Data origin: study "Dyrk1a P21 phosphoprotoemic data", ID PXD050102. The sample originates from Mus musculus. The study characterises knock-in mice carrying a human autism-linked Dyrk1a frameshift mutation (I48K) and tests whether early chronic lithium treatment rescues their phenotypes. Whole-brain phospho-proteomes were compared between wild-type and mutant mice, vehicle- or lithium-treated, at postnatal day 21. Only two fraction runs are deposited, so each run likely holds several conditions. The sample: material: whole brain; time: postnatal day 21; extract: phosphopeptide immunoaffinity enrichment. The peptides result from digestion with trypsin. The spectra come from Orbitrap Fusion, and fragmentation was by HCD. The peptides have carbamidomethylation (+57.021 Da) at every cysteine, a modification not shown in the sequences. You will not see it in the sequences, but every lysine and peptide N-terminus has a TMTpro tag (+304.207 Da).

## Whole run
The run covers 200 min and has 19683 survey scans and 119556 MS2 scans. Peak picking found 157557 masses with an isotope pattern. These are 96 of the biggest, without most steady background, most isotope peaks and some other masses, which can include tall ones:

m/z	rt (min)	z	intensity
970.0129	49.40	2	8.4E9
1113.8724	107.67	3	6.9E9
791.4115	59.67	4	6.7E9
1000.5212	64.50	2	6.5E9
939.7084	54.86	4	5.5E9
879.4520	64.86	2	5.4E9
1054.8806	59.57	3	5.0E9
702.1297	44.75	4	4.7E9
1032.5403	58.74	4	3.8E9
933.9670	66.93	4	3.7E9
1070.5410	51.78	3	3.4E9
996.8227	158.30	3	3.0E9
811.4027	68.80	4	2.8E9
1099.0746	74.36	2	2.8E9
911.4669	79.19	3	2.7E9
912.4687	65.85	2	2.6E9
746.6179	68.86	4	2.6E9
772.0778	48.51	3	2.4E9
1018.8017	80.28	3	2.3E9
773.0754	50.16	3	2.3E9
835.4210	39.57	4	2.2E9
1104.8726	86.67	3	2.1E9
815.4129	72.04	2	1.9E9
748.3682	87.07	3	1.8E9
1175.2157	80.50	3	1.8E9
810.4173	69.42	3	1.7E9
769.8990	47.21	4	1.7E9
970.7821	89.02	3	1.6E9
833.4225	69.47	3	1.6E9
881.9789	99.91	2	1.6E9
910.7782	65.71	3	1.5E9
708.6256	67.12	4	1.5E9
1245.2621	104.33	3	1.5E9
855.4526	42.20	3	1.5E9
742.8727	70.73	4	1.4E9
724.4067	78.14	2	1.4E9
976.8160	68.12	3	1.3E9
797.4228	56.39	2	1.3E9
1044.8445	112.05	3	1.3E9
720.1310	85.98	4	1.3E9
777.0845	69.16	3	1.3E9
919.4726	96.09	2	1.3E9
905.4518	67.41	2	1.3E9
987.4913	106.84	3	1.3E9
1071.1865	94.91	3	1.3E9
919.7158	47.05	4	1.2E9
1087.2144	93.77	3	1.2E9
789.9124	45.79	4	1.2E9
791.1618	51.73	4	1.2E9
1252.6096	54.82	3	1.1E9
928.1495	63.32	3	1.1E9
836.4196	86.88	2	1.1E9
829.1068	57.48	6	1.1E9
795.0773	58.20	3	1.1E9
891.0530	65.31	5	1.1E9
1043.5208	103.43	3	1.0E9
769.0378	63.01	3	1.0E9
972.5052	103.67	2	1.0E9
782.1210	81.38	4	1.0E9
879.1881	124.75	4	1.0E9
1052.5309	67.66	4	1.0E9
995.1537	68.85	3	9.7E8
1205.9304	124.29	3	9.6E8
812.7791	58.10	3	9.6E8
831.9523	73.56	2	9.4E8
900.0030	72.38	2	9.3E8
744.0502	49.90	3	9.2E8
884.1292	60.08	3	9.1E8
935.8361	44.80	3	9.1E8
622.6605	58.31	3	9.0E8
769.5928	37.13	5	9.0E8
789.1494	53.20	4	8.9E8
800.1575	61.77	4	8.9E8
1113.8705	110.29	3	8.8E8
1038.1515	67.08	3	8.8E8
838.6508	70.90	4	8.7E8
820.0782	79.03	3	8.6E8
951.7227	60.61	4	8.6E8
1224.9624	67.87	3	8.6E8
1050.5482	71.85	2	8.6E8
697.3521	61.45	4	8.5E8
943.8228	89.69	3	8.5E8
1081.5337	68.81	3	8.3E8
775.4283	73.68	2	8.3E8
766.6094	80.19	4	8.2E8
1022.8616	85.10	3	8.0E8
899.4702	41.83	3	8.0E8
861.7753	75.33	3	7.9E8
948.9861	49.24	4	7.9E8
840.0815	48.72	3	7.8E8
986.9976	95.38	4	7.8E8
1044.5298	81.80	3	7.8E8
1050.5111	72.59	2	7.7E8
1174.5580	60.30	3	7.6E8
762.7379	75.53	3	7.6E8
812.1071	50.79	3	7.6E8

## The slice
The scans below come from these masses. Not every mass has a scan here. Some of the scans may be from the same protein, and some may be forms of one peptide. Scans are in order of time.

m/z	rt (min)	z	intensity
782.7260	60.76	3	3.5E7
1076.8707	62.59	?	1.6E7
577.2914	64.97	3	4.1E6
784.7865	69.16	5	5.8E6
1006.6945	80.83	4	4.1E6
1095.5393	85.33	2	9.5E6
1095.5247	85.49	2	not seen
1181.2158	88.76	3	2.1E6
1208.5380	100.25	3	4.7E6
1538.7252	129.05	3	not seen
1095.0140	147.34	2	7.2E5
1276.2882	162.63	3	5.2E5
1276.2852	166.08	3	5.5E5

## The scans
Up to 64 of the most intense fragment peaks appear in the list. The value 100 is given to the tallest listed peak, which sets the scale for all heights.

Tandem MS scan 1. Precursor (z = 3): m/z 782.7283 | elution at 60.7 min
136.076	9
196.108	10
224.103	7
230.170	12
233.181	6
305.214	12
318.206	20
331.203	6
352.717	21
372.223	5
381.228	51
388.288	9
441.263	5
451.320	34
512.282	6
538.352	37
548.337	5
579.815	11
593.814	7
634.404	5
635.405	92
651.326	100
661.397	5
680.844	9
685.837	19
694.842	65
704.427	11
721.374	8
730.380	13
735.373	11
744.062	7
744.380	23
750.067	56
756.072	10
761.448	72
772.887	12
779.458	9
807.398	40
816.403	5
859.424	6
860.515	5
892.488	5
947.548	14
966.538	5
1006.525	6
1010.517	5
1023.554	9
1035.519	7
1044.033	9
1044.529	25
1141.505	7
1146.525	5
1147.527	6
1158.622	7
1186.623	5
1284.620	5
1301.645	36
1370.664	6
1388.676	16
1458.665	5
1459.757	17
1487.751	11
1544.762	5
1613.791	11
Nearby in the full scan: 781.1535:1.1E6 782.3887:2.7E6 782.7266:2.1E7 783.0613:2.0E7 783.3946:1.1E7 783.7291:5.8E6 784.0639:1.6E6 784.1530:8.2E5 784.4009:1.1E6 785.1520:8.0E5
Proposed peptides:
- RAETFGGYDSVGS(+79.97)PSK (99%)
Source protein: Rho guanine nucleotide exchange factor 18 (Arhgef18, Q6P9R4)
Matched peaks:
136.076 immonium Y
305.214 tag ion
318.206 y3 2+
331.203 b3 2+
352.717 y4-H3PO4 2+
381.228 y5-H3PO4 2+
451.320 y1
512.282 b7 2+
538.352 y2
593.814 b8 2+
635.405 y3
651.326 b9 2+
661.397 b3
685.837 b10-H2O 2+
694.842 b10 2+
704.427 y4-H3PO4
735.373 b11-H2O 2+
744.380 b11 2+
750.067 precursor-H3PO4 3+
761.448 y5-H3PO4
772.887 b12 2+
807.398 b13-H3PO4 2+
859.424 y5
860.515 y6-H3PO4
892.488 b5-NH3
947.548 y7-H3PO4
966.538 b6
1006.525 b7-NH3
1023.554 b7
1158.622 a8
1186.623 b8
1284.620 b9-NH3
1301.645 b9
1370.664 b10-H2O
1388.676 b10
1459.757 a11
1487.751 b11
1544.762 b12
1613.791 b13-H3PO4

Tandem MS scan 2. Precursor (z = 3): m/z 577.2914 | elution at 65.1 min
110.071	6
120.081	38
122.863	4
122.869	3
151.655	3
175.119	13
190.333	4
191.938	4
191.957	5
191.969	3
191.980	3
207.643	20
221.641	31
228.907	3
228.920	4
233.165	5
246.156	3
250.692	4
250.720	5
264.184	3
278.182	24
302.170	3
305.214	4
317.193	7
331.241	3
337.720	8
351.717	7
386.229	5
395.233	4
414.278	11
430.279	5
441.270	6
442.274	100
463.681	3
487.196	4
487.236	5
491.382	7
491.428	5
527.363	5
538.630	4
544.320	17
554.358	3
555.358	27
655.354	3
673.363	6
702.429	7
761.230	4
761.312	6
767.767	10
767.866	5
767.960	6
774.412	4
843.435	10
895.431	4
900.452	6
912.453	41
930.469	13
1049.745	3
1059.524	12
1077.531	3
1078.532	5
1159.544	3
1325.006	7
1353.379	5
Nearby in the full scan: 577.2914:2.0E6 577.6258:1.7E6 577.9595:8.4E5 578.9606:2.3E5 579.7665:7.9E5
Proposed peptides:
- HLFSS(+79.97)TENLAAR (75%)
- HLFS(+79.97)STENLAAR (20%)
Too few site-determining ions to place the modification firmly.
Source protein: Rab11 family-interacting protein 1 (Rab11fip1, Q9D620)
Matched peaks (top candidate):
110.071 immonium H
120.081 immonium F
175.119 y1
221.641 b1 2+
246.156 y2
278.182 b2 2+
305.214 tag ion
317.193 y3
351.717 b3 2+
386.229 b4-H2O 2+
395.233 b4 2+
414.278 a1
430.279 y4
442.274 b1
527.363 a2
544.320 y5
555.358 b2
655.354 y6-H2O
673.363 y6
702.429 b3
774.412 y7
843.435 y8-H3PO4
930.469 y9-H3PO4
1077.531 y10-H3PO4

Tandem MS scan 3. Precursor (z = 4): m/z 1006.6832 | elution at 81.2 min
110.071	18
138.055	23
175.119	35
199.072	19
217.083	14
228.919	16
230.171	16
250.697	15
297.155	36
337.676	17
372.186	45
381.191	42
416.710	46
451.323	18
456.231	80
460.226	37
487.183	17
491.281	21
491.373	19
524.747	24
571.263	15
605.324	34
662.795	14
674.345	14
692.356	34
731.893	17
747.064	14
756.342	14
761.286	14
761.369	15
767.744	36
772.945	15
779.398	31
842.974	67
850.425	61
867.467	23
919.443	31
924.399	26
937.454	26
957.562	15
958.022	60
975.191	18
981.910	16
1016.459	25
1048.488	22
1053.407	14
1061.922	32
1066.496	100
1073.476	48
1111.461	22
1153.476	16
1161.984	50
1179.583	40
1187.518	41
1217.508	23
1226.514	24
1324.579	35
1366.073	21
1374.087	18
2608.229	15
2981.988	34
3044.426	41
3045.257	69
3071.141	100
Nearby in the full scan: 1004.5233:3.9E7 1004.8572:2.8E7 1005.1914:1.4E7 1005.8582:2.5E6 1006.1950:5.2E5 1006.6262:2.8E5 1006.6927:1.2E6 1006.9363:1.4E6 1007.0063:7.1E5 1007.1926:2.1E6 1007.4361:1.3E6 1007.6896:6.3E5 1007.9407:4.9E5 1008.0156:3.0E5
Proposed peptides:
- DANSSASEINS(+79.97)LQTVCDSSYWHNGPYNADGSHR (95%)
Source protein: SLIT and NTRK-like protein 1 (Slitrk1, Q810C1)
Matched peaks:
110.071 immonium H
175.119 y1
199.072 internal SE-H2O
217.083 internal SE
456.231 y4
491.281 b2
571.263 y5
605.324 b3
662.795 y12 2+
674.345 b4-H2O
692.356 b4
756.342 y7
761.369 b5-H2O
779.398 b5
850.425 b6
919.443 b7-H2O
924.399 y16 2+
937.454 b7
981.910 y17 2+
1016.459 y9
1048.488 b8-H2O
1053.407 y18-NH3 2+
1061.922 y18 2+
1066.496 b8
1073.476 y10
1111.461 y19 2+
1153.476 y20-NH3 2+
1161.984 y20 2+
1179.583 b9
1187.518 y11
1217.508 y21-NH3 2+
1324.579 y12
1366.073 y23 2+
1374.087 y24-H3PO4 2+

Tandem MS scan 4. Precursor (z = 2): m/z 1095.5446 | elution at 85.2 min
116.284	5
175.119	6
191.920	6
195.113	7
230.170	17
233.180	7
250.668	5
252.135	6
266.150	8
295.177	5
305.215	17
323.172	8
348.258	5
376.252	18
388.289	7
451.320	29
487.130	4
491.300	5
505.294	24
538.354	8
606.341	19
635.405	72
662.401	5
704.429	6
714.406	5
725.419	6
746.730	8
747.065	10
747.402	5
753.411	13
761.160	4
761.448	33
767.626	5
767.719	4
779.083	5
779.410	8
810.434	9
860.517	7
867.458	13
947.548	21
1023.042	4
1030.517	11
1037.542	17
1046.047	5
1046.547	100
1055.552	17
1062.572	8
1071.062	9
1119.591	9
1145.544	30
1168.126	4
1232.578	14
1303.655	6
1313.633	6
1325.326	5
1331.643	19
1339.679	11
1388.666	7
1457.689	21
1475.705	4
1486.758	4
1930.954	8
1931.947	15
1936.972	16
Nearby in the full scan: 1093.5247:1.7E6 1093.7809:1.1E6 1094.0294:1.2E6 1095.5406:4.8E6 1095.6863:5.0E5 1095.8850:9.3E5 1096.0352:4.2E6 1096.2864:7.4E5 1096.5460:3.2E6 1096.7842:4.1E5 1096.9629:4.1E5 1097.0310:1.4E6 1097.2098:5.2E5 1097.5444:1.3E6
Against scan 1, this peptide measures about 156.09 Da lighter. Shared peaks include scan 1's y1, y2 and y3. Moved by the same mass: that scan's b6 to 810.434 (b5 here), b7 to 867.458 (b6 here), b8 to 1030.517 (b7 here), b9 to 1145.544 (b8 here), b10 to 1232.578 (b9 here).
Proposed peptides:
- AETFGGYDSVGS(+79.97)PSK (90%)
Source protein: Rho guanine nucleotide exchange factor 18 (Arhgef18, Q6P9R4)
Matched peaks:
305.215 tag ion
348.258 a1
376.252 b1
451.320 y1
505.294 b2
538.354 y2
606.341 b3
635.405 y3
704.429 y4-H3PO4
725.419 a4
753.411 b4
761.448 y5-H3PO4
810.434 b5
860.517 y6-H3PO4
867.458 b6
947.548 y7-H3PO4
1030.517 b7
1046.547 precursor-H3PO4 2+
1062.572 y8-H3PO4
1145.544 b8
1232.578 b9
1303.655 a10
1313.633 b10-H2O
1331.643 b10
1339.679 y11-H3PO4
1388.666 b11
1457.689 b12-H3PO4
1486.758 y12-H3PO4

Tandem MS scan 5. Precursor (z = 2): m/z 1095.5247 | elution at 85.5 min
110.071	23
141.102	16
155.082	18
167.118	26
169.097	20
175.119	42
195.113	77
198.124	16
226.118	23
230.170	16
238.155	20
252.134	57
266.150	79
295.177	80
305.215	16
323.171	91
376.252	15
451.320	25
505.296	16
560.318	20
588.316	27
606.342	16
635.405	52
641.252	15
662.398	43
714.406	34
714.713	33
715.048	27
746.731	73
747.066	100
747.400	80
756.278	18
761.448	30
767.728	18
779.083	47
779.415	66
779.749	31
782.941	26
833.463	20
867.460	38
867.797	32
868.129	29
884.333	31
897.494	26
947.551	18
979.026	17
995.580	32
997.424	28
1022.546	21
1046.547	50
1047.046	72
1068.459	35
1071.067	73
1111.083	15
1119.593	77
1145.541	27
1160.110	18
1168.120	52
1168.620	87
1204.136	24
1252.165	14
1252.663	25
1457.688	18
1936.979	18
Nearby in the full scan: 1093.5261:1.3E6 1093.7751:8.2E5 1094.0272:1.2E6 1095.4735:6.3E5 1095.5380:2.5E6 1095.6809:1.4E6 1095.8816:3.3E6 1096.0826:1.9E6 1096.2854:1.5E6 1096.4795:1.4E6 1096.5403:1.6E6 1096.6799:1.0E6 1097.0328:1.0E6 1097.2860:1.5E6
The same precursor as scan 4 and at about the same time. The peaks in common include scan 4's b1, b2, b3, b6, b8, y1 and y3.
Proposed peptides:
- AETFGGYDSVGS(+79.97)PSK (85%)
- other (15%)
Source protein: Rho guanine nucleotide exchange factor 18 (Arhgef18, Q6P9R4)
Matched peaks:
305.215 tag ion
376.252 b1
451.320 y1
505.296 b2
606.342 b3
635.405 y3
761.448 y5-H3PO4
867.460 b6
947.551 y7-H3PO4
1046.547 precursor-H3PO4 2+
1047.046 precursor-H3PO4 2+ iso1
1145.541 b8
1457.688 b12-H3PO4

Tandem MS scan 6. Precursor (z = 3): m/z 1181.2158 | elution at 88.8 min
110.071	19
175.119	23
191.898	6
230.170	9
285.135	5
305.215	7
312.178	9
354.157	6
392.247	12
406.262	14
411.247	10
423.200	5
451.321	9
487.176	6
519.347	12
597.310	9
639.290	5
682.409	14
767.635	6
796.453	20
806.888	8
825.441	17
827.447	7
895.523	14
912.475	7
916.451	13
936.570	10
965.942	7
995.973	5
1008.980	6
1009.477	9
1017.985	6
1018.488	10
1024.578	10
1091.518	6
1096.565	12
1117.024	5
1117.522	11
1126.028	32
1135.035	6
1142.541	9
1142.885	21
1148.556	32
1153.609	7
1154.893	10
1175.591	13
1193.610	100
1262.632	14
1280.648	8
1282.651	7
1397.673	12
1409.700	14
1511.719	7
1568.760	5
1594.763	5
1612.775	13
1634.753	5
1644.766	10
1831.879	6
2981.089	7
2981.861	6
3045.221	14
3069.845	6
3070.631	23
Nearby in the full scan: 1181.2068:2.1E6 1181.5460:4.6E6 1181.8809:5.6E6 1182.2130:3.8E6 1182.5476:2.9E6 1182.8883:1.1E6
Proposed peptides:
- TLYNVEEEDNTPSTHFS(+79.97)PPSSPSMVVHR (99%)
Source protein: Metabotropic glutamate receptor 1 (Grm1, P97772)
Matched peaks:
110.071 immonium H
175.119 y1
285.135 internal HF
305.215 tag ion
312.178 y2
406.262 b1
411.247 y3
423.200 internal PSTH
519.347 b2
597.310 y11 2+
682.409 b3
796.453 b4
825.441 y7
895.523 b5
912.475 y8
916.451 y17-H3PO4 2+
1008.980 b15-H2O 2+
1009.477 b15-NH3 2+
1017.985 b15 2+
1018.488 b15 2+ iso1
1091.518 b16 2+
1096.565 y10
1126.028 b17-H3PO4 2+
1148.556 precursor-H3PO4 3+
1153.609 b7
1175.591 y11-H2O
1193.610 y11
1262.632 y12-H3PO4
1282.651 b8
1397.673 b9
1409.700 y13-H3PO4
1511.719 b10
1594.763 b11-H2O
1612.775 b11
1831.879 y17-H3PO4

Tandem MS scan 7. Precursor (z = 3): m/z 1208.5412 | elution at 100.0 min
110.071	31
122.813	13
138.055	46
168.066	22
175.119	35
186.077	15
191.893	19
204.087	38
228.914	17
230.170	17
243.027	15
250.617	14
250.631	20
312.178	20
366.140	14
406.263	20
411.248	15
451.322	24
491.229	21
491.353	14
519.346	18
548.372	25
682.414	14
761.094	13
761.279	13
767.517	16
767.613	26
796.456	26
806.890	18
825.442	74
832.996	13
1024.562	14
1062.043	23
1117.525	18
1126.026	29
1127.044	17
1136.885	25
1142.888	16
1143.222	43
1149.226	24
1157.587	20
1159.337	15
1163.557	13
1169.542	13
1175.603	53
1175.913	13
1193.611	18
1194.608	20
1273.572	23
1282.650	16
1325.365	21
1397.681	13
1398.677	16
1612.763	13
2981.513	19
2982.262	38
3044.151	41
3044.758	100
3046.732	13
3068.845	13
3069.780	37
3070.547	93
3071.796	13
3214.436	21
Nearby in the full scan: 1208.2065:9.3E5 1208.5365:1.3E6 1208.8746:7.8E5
Proposed peptides:
- TLYNVEEEDNTPSTHFS(+79.97)PPSS(+79.97)PSMVVHR selected as M+2 (75%)
- TLYNVEEEDNTPSTHFS(+79.97)PPS(+79.97)SPSMVVHR selected as M+2 (10%)
- other (15%)
Too few site-determining ions to place the modification firmly.
Source protein: Metabotropic glutamate receptor 1 (Grm1, P97772)
Matched peaks (top candidate):
110.071 immonium H
175.119 y1
312.178 y2
406.263 b1
411.248 y3
491.353 a2
519.346 b2
682.414 b3
796.456 b4
825.442 y7
1024.562 b6
1126.026 b17-H3PO4 2+
1175.603 y11-H3PO4
1273.572 y11
1282.650 b8
1397.681 b9
1398.677 b9 iso1
1612.763 b11

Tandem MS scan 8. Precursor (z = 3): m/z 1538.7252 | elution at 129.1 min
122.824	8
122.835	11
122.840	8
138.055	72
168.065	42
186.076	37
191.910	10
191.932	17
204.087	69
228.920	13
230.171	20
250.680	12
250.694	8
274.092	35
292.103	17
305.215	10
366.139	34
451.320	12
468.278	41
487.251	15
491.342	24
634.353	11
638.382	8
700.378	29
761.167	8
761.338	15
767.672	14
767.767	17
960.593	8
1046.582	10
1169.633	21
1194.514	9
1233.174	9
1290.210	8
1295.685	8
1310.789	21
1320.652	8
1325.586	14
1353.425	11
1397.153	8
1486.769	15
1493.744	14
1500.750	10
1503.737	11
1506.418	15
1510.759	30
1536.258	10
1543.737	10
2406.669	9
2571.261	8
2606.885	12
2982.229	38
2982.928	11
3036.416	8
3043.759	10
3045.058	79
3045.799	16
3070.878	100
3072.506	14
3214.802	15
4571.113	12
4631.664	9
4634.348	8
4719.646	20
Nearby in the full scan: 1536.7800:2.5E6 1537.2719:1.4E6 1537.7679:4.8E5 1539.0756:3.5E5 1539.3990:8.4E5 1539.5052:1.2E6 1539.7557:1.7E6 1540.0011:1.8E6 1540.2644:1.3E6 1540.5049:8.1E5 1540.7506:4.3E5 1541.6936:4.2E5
Proposed peptides:
- EGNTEEDDLEEEEDLPAASKLT(+79.97)PEDSPALTPPSPFR (30%)
- EGNTEEDDLEEEEDLPAAS(+79.97)KLTPEDSPALTPPSPFR (25%)
- EGNT(+79.97)EEDDLEEEEDLPAASKLTPEDSPALTPPSPFR (5%)
- other (40%)
Too few site-determining ions to place the modification firmly.
Source protein: Metabotropic glutamate receptor 1 (Grm1, P97772), if the peptide is right
Matched peaks (top candidate):
305.215 tag ion
700.378 y6
1169.633 y11
1194.514 b8
1233.174 y21-H3PO4 2+
1397.153 b20-NH3 2+
1493.744 y14-NH3
1503.737 b22-H3PO4 2+
1510.759 y14
1543.737 b22-H2O 2+

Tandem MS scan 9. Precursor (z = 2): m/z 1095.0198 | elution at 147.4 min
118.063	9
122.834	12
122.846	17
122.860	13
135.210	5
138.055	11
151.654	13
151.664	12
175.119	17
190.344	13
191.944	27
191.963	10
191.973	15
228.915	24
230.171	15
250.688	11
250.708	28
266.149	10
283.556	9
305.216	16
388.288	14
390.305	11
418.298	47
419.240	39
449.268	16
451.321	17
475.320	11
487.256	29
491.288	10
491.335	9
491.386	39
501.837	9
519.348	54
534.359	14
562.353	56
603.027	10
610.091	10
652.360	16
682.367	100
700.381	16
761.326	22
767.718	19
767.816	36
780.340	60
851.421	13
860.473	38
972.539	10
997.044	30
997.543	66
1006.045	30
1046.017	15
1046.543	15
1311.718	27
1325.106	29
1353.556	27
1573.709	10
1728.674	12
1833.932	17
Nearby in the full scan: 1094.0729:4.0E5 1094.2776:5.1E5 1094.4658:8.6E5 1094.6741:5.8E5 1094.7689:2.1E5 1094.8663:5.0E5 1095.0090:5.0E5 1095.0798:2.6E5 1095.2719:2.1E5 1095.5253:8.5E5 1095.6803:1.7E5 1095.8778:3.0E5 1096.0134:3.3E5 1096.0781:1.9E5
Proposed peptides:
- LTPEDS(+79.97)PALTPPS(+79.97)PFR (50%)
- LTPEDSPALT(+79.97)PPS(+79.97)PFR (20%)
- other (30%)
Too few site-determining ions to place the modification firmly.
Source protein: Metabotropic glutamate receptor 1 (Grm1, P97772), if the peptide is right
Matched peaks (top candidate):
175.119 y1
305.216 tag ion
390.305 a1
418.298 b1
419.240 y3
519.348 b2
682.367 y6-H3PO4
780.340 y6
860.473 b5
1046.017 precursor-H3PO4 2+
1311.718 b10-H3PO4

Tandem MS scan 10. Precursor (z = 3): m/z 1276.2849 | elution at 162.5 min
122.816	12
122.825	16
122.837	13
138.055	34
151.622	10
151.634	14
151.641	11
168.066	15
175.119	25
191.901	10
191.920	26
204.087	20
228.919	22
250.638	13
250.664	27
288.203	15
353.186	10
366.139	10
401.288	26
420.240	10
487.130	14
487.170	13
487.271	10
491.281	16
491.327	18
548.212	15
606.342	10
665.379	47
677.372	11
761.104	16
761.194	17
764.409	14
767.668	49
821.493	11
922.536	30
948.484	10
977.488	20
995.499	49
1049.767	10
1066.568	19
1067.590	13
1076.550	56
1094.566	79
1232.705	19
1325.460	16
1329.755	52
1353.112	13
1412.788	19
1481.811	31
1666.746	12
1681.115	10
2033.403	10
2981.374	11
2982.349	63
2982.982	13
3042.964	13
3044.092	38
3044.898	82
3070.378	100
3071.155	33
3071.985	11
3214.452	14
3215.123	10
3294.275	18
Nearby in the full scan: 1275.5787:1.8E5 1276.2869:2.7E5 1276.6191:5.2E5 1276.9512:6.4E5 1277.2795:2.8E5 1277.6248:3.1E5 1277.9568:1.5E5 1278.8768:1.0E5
Proposed peptides:
- DSVASGSSVPSS(+79.97)PVSESVLCT(+79.97)PPNVTYASVILR (50%)
- DSVASGSSVPS(+79.97)SPVSESVLCT(+79.97)PPNVTYASVILR (10%)
- DSVASGSSVPSSPVSES(+79.97)VLCT(+79.97)PPNVTYASVILR (5%)
- DSVASGSSVPSSPVS(+79.97)ESVLCT(+79.97)PPNVTYASVILR (5%)
- other (30%)
Too few site-determining ions to place the modification firmly.
Source protein: Metabotropic glutamate receptor 1 (Grm1, P97772), if the peptide is right
Matched peaks (top candidate):
175.119 y1
288.203 y2
401.288 y3
420.240 b1
548.212 internal PSS(+79.97)PV
606.342 b3
665.379 y12 2+
764.409 b5
821.493 y7
922.536 y8
977.488 b8-H2O
995.499 b8
1066.568 a9
1076.550 b9-H2O
1094.566 b9
1232.705 y11
1329.755 y12
1412.788 y13-H3PO4

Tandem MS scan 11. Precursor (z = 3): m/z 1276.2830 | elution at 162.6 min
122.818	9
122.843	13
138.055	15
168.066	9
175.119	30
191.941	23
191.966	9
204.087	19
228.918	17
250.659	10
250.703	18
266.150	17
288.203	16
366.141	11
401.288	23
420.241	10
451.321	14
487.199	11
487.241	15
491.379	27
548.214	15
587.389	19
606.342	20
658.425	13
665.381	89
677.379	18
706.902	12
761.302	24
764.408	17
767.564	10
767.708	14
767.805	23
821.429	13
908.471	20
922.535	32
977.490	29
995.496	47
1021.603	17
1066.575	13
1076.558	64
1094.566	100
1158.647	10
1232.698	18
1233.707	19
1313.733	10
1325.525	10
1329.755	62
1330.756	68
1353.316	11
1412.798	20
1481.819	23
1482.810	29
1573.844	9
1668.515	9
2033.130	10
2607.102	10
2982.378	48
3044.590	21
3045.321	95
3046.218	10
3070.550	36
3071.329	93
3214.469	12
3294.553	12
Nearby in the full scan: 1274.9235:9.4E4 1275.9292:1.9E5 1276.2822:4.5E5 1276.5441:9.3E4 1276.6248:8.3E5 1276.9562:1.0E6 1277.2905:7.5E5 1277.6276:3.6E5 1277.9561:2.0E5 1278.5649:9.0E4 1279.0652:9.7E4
Proposed peptides:
- DSVASGSSVPSS(+79.97)PVSESVLCT(+79.97)PPNVTYASVILR (60%)
- DSVASGSSVPS(+79.97)SPVSESVLCT(+79.97)PPNVTYASVILR (10%)
- DSVASGSSVPSSPVSES(+79.97)VLCT(+79.97)PPNVTYASVILR (5%)
- DSVASGSSVPSSPVS(+79.97)ESVLCT(+79.97)PPNVTYASVILR (5%)
Too few site-determining ions to place the modification firmly.
Source protein: Metabotropic glutamate receptor 1 (Grm1, P97772)
Matched peaks (top candidate):
175.119 y1
288.203 y2
401.288 y3
420.241 b1
548.214 internal PSS(+79.97)PV
587.389 y5
606.342 b3
658.425 y6
665.381 y12 2+
677.379 b4
706.902 y13-H3PO4 2+
764.408 b5
821.429 b6
908.471 b7
922.535 y8
977.490 b8-H2O
995.496 b8
1021.603 y9
1066.575 a9
1076.558 b9-H2O
1094.566 b9
1232.698 y11
1233.707 y11 iso1
1329.755 y12
1330.756 y12 iso1
1412.798 y13-H3PO4

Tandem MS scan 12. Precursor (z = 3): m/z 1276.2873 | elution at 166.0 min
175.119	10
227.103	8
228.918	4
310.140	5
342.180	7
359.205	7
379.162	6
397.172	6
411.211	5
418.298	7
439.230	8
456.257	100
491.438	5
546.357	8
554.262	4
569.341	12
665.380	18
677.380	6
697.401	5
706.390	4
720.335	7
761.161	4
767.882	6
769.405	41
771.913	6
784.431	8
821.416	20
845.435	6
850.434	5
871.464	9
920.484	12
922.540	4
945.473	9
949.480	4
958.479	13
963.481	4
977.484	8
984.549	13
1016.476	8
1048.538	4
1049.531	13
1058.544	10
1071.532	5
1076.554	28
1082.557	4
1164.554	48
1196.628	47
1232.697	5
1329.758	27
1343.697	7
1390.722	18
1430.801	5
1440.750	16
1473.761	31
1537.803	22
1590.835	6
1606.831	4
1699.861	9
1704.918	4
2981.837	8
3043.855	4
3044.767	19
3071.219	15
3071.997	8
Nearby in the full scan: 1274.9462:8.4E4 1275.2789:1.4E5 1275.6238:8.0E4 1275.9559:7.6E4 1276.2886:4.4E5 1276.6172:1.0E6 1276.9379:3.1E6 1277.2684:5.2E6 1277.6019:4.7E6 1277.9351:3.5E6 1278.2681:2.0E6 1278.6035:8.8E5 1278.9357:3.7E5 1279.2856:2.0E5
Proposed peptides:
- DSVAS(+79.97)GSSVPSS(+79.97)PVSESVLCTPPNVTYASVILR (20%)
- DSVASGSS(+79.97)VPSS(+79.97)PVSESVLCTPPNVTYASVILR (15%)
- DSVASGS(+79.97)SVPSS(+79.97)PVSESVLCTPPNVTYASVILR (10%)
- DSVAS(+79.97)GSSVPSSPVSES(+79.97)VLCTPPNVTYASVILR (5%)
- other (50%)
Too few site-determining ions to place the modification firmly.
Source protein: Metabotropic glutamate receptor 1 (Grm1, P97772), if the peptide is right
Matched peaks (top candidate):
175.119 y1
665.380 y12 2+
677.380 b4
922.540 y8
977.484 b8-H3PO4
1076.554 b9-H3PO4
1232.697 y11
1329.758 y12
1430.801 y13
1590.835 y14

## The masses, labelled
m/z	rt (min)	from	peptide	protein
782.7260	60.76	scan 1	RAETFGGYDSVGS(+79.97)PSK	Arhgef18
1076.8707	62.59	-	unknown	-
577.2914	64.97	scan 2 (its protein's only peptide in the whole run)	HLFSS(+79.97)TENLAAR (site uncertain)	Rab11fip1 (rests on one peptide)
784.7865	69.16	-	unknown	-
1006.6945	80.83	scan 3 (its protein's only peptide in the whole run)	DANSSASEINS(+79.97)LQTVCDSSYWHNGPYNADGSHR	Slitrk1 (rests on one peptide)
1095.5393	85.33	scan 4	AETFGGYDSVGS(+79.97)PSK	Arhgef18
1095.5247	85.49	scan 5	AETFGGYDSVGS(+79.97)PSK	Arhgef18
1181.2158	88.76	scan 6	TLYNVEEEDNTPSTHFS(+79.97)PPSSPSMVVHR	Grm1
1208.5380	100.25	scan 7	TLYNVEEEDNTPSTHFS(+79.97)PPSS(+79.97)PSMVVHR selected as M+2 (site uncertain)	Grm1
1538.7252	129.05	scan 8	EGNTEEDDLEEEEDLPAASKLT(+79.97)PEDSPALTPPSPFR (only a guess)	Grm1, if the peptide is right
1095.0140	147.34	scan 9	LTPEDS(+79.97)PALTPPS(+79.97)PFR (only a guess)	Grm1, if the peptide is right
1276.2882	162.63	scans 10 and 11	DSVASGSSVPSS(+79.97)PVSESVLCT(+79.97)PPNVTYASVILR (site uncertain)	Grm1
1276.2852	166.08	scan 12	DSVAS(+79.97)GSSVPSS(+79.97)PVSESVLCTPPNVTYASVILR (only a guess)	Grm1, if the peptide is right

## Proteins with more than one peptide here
- Scans 1, 4 and 5: 2 peptides of Rho guanine nucleotide exchange factor 18 (Arhgef18, Q6P9R4). These scans cover residues 949-964 of its 1405 residues.
- Scans 6, 7 and 11: 2 peptides of Metabotropic glutamate receptor 1 (Grm1, P97772). These scans cover residues 953-980 and 1158-1190 of its 1199 residues. Scans 8, 9, 10 and 12 may belong here too.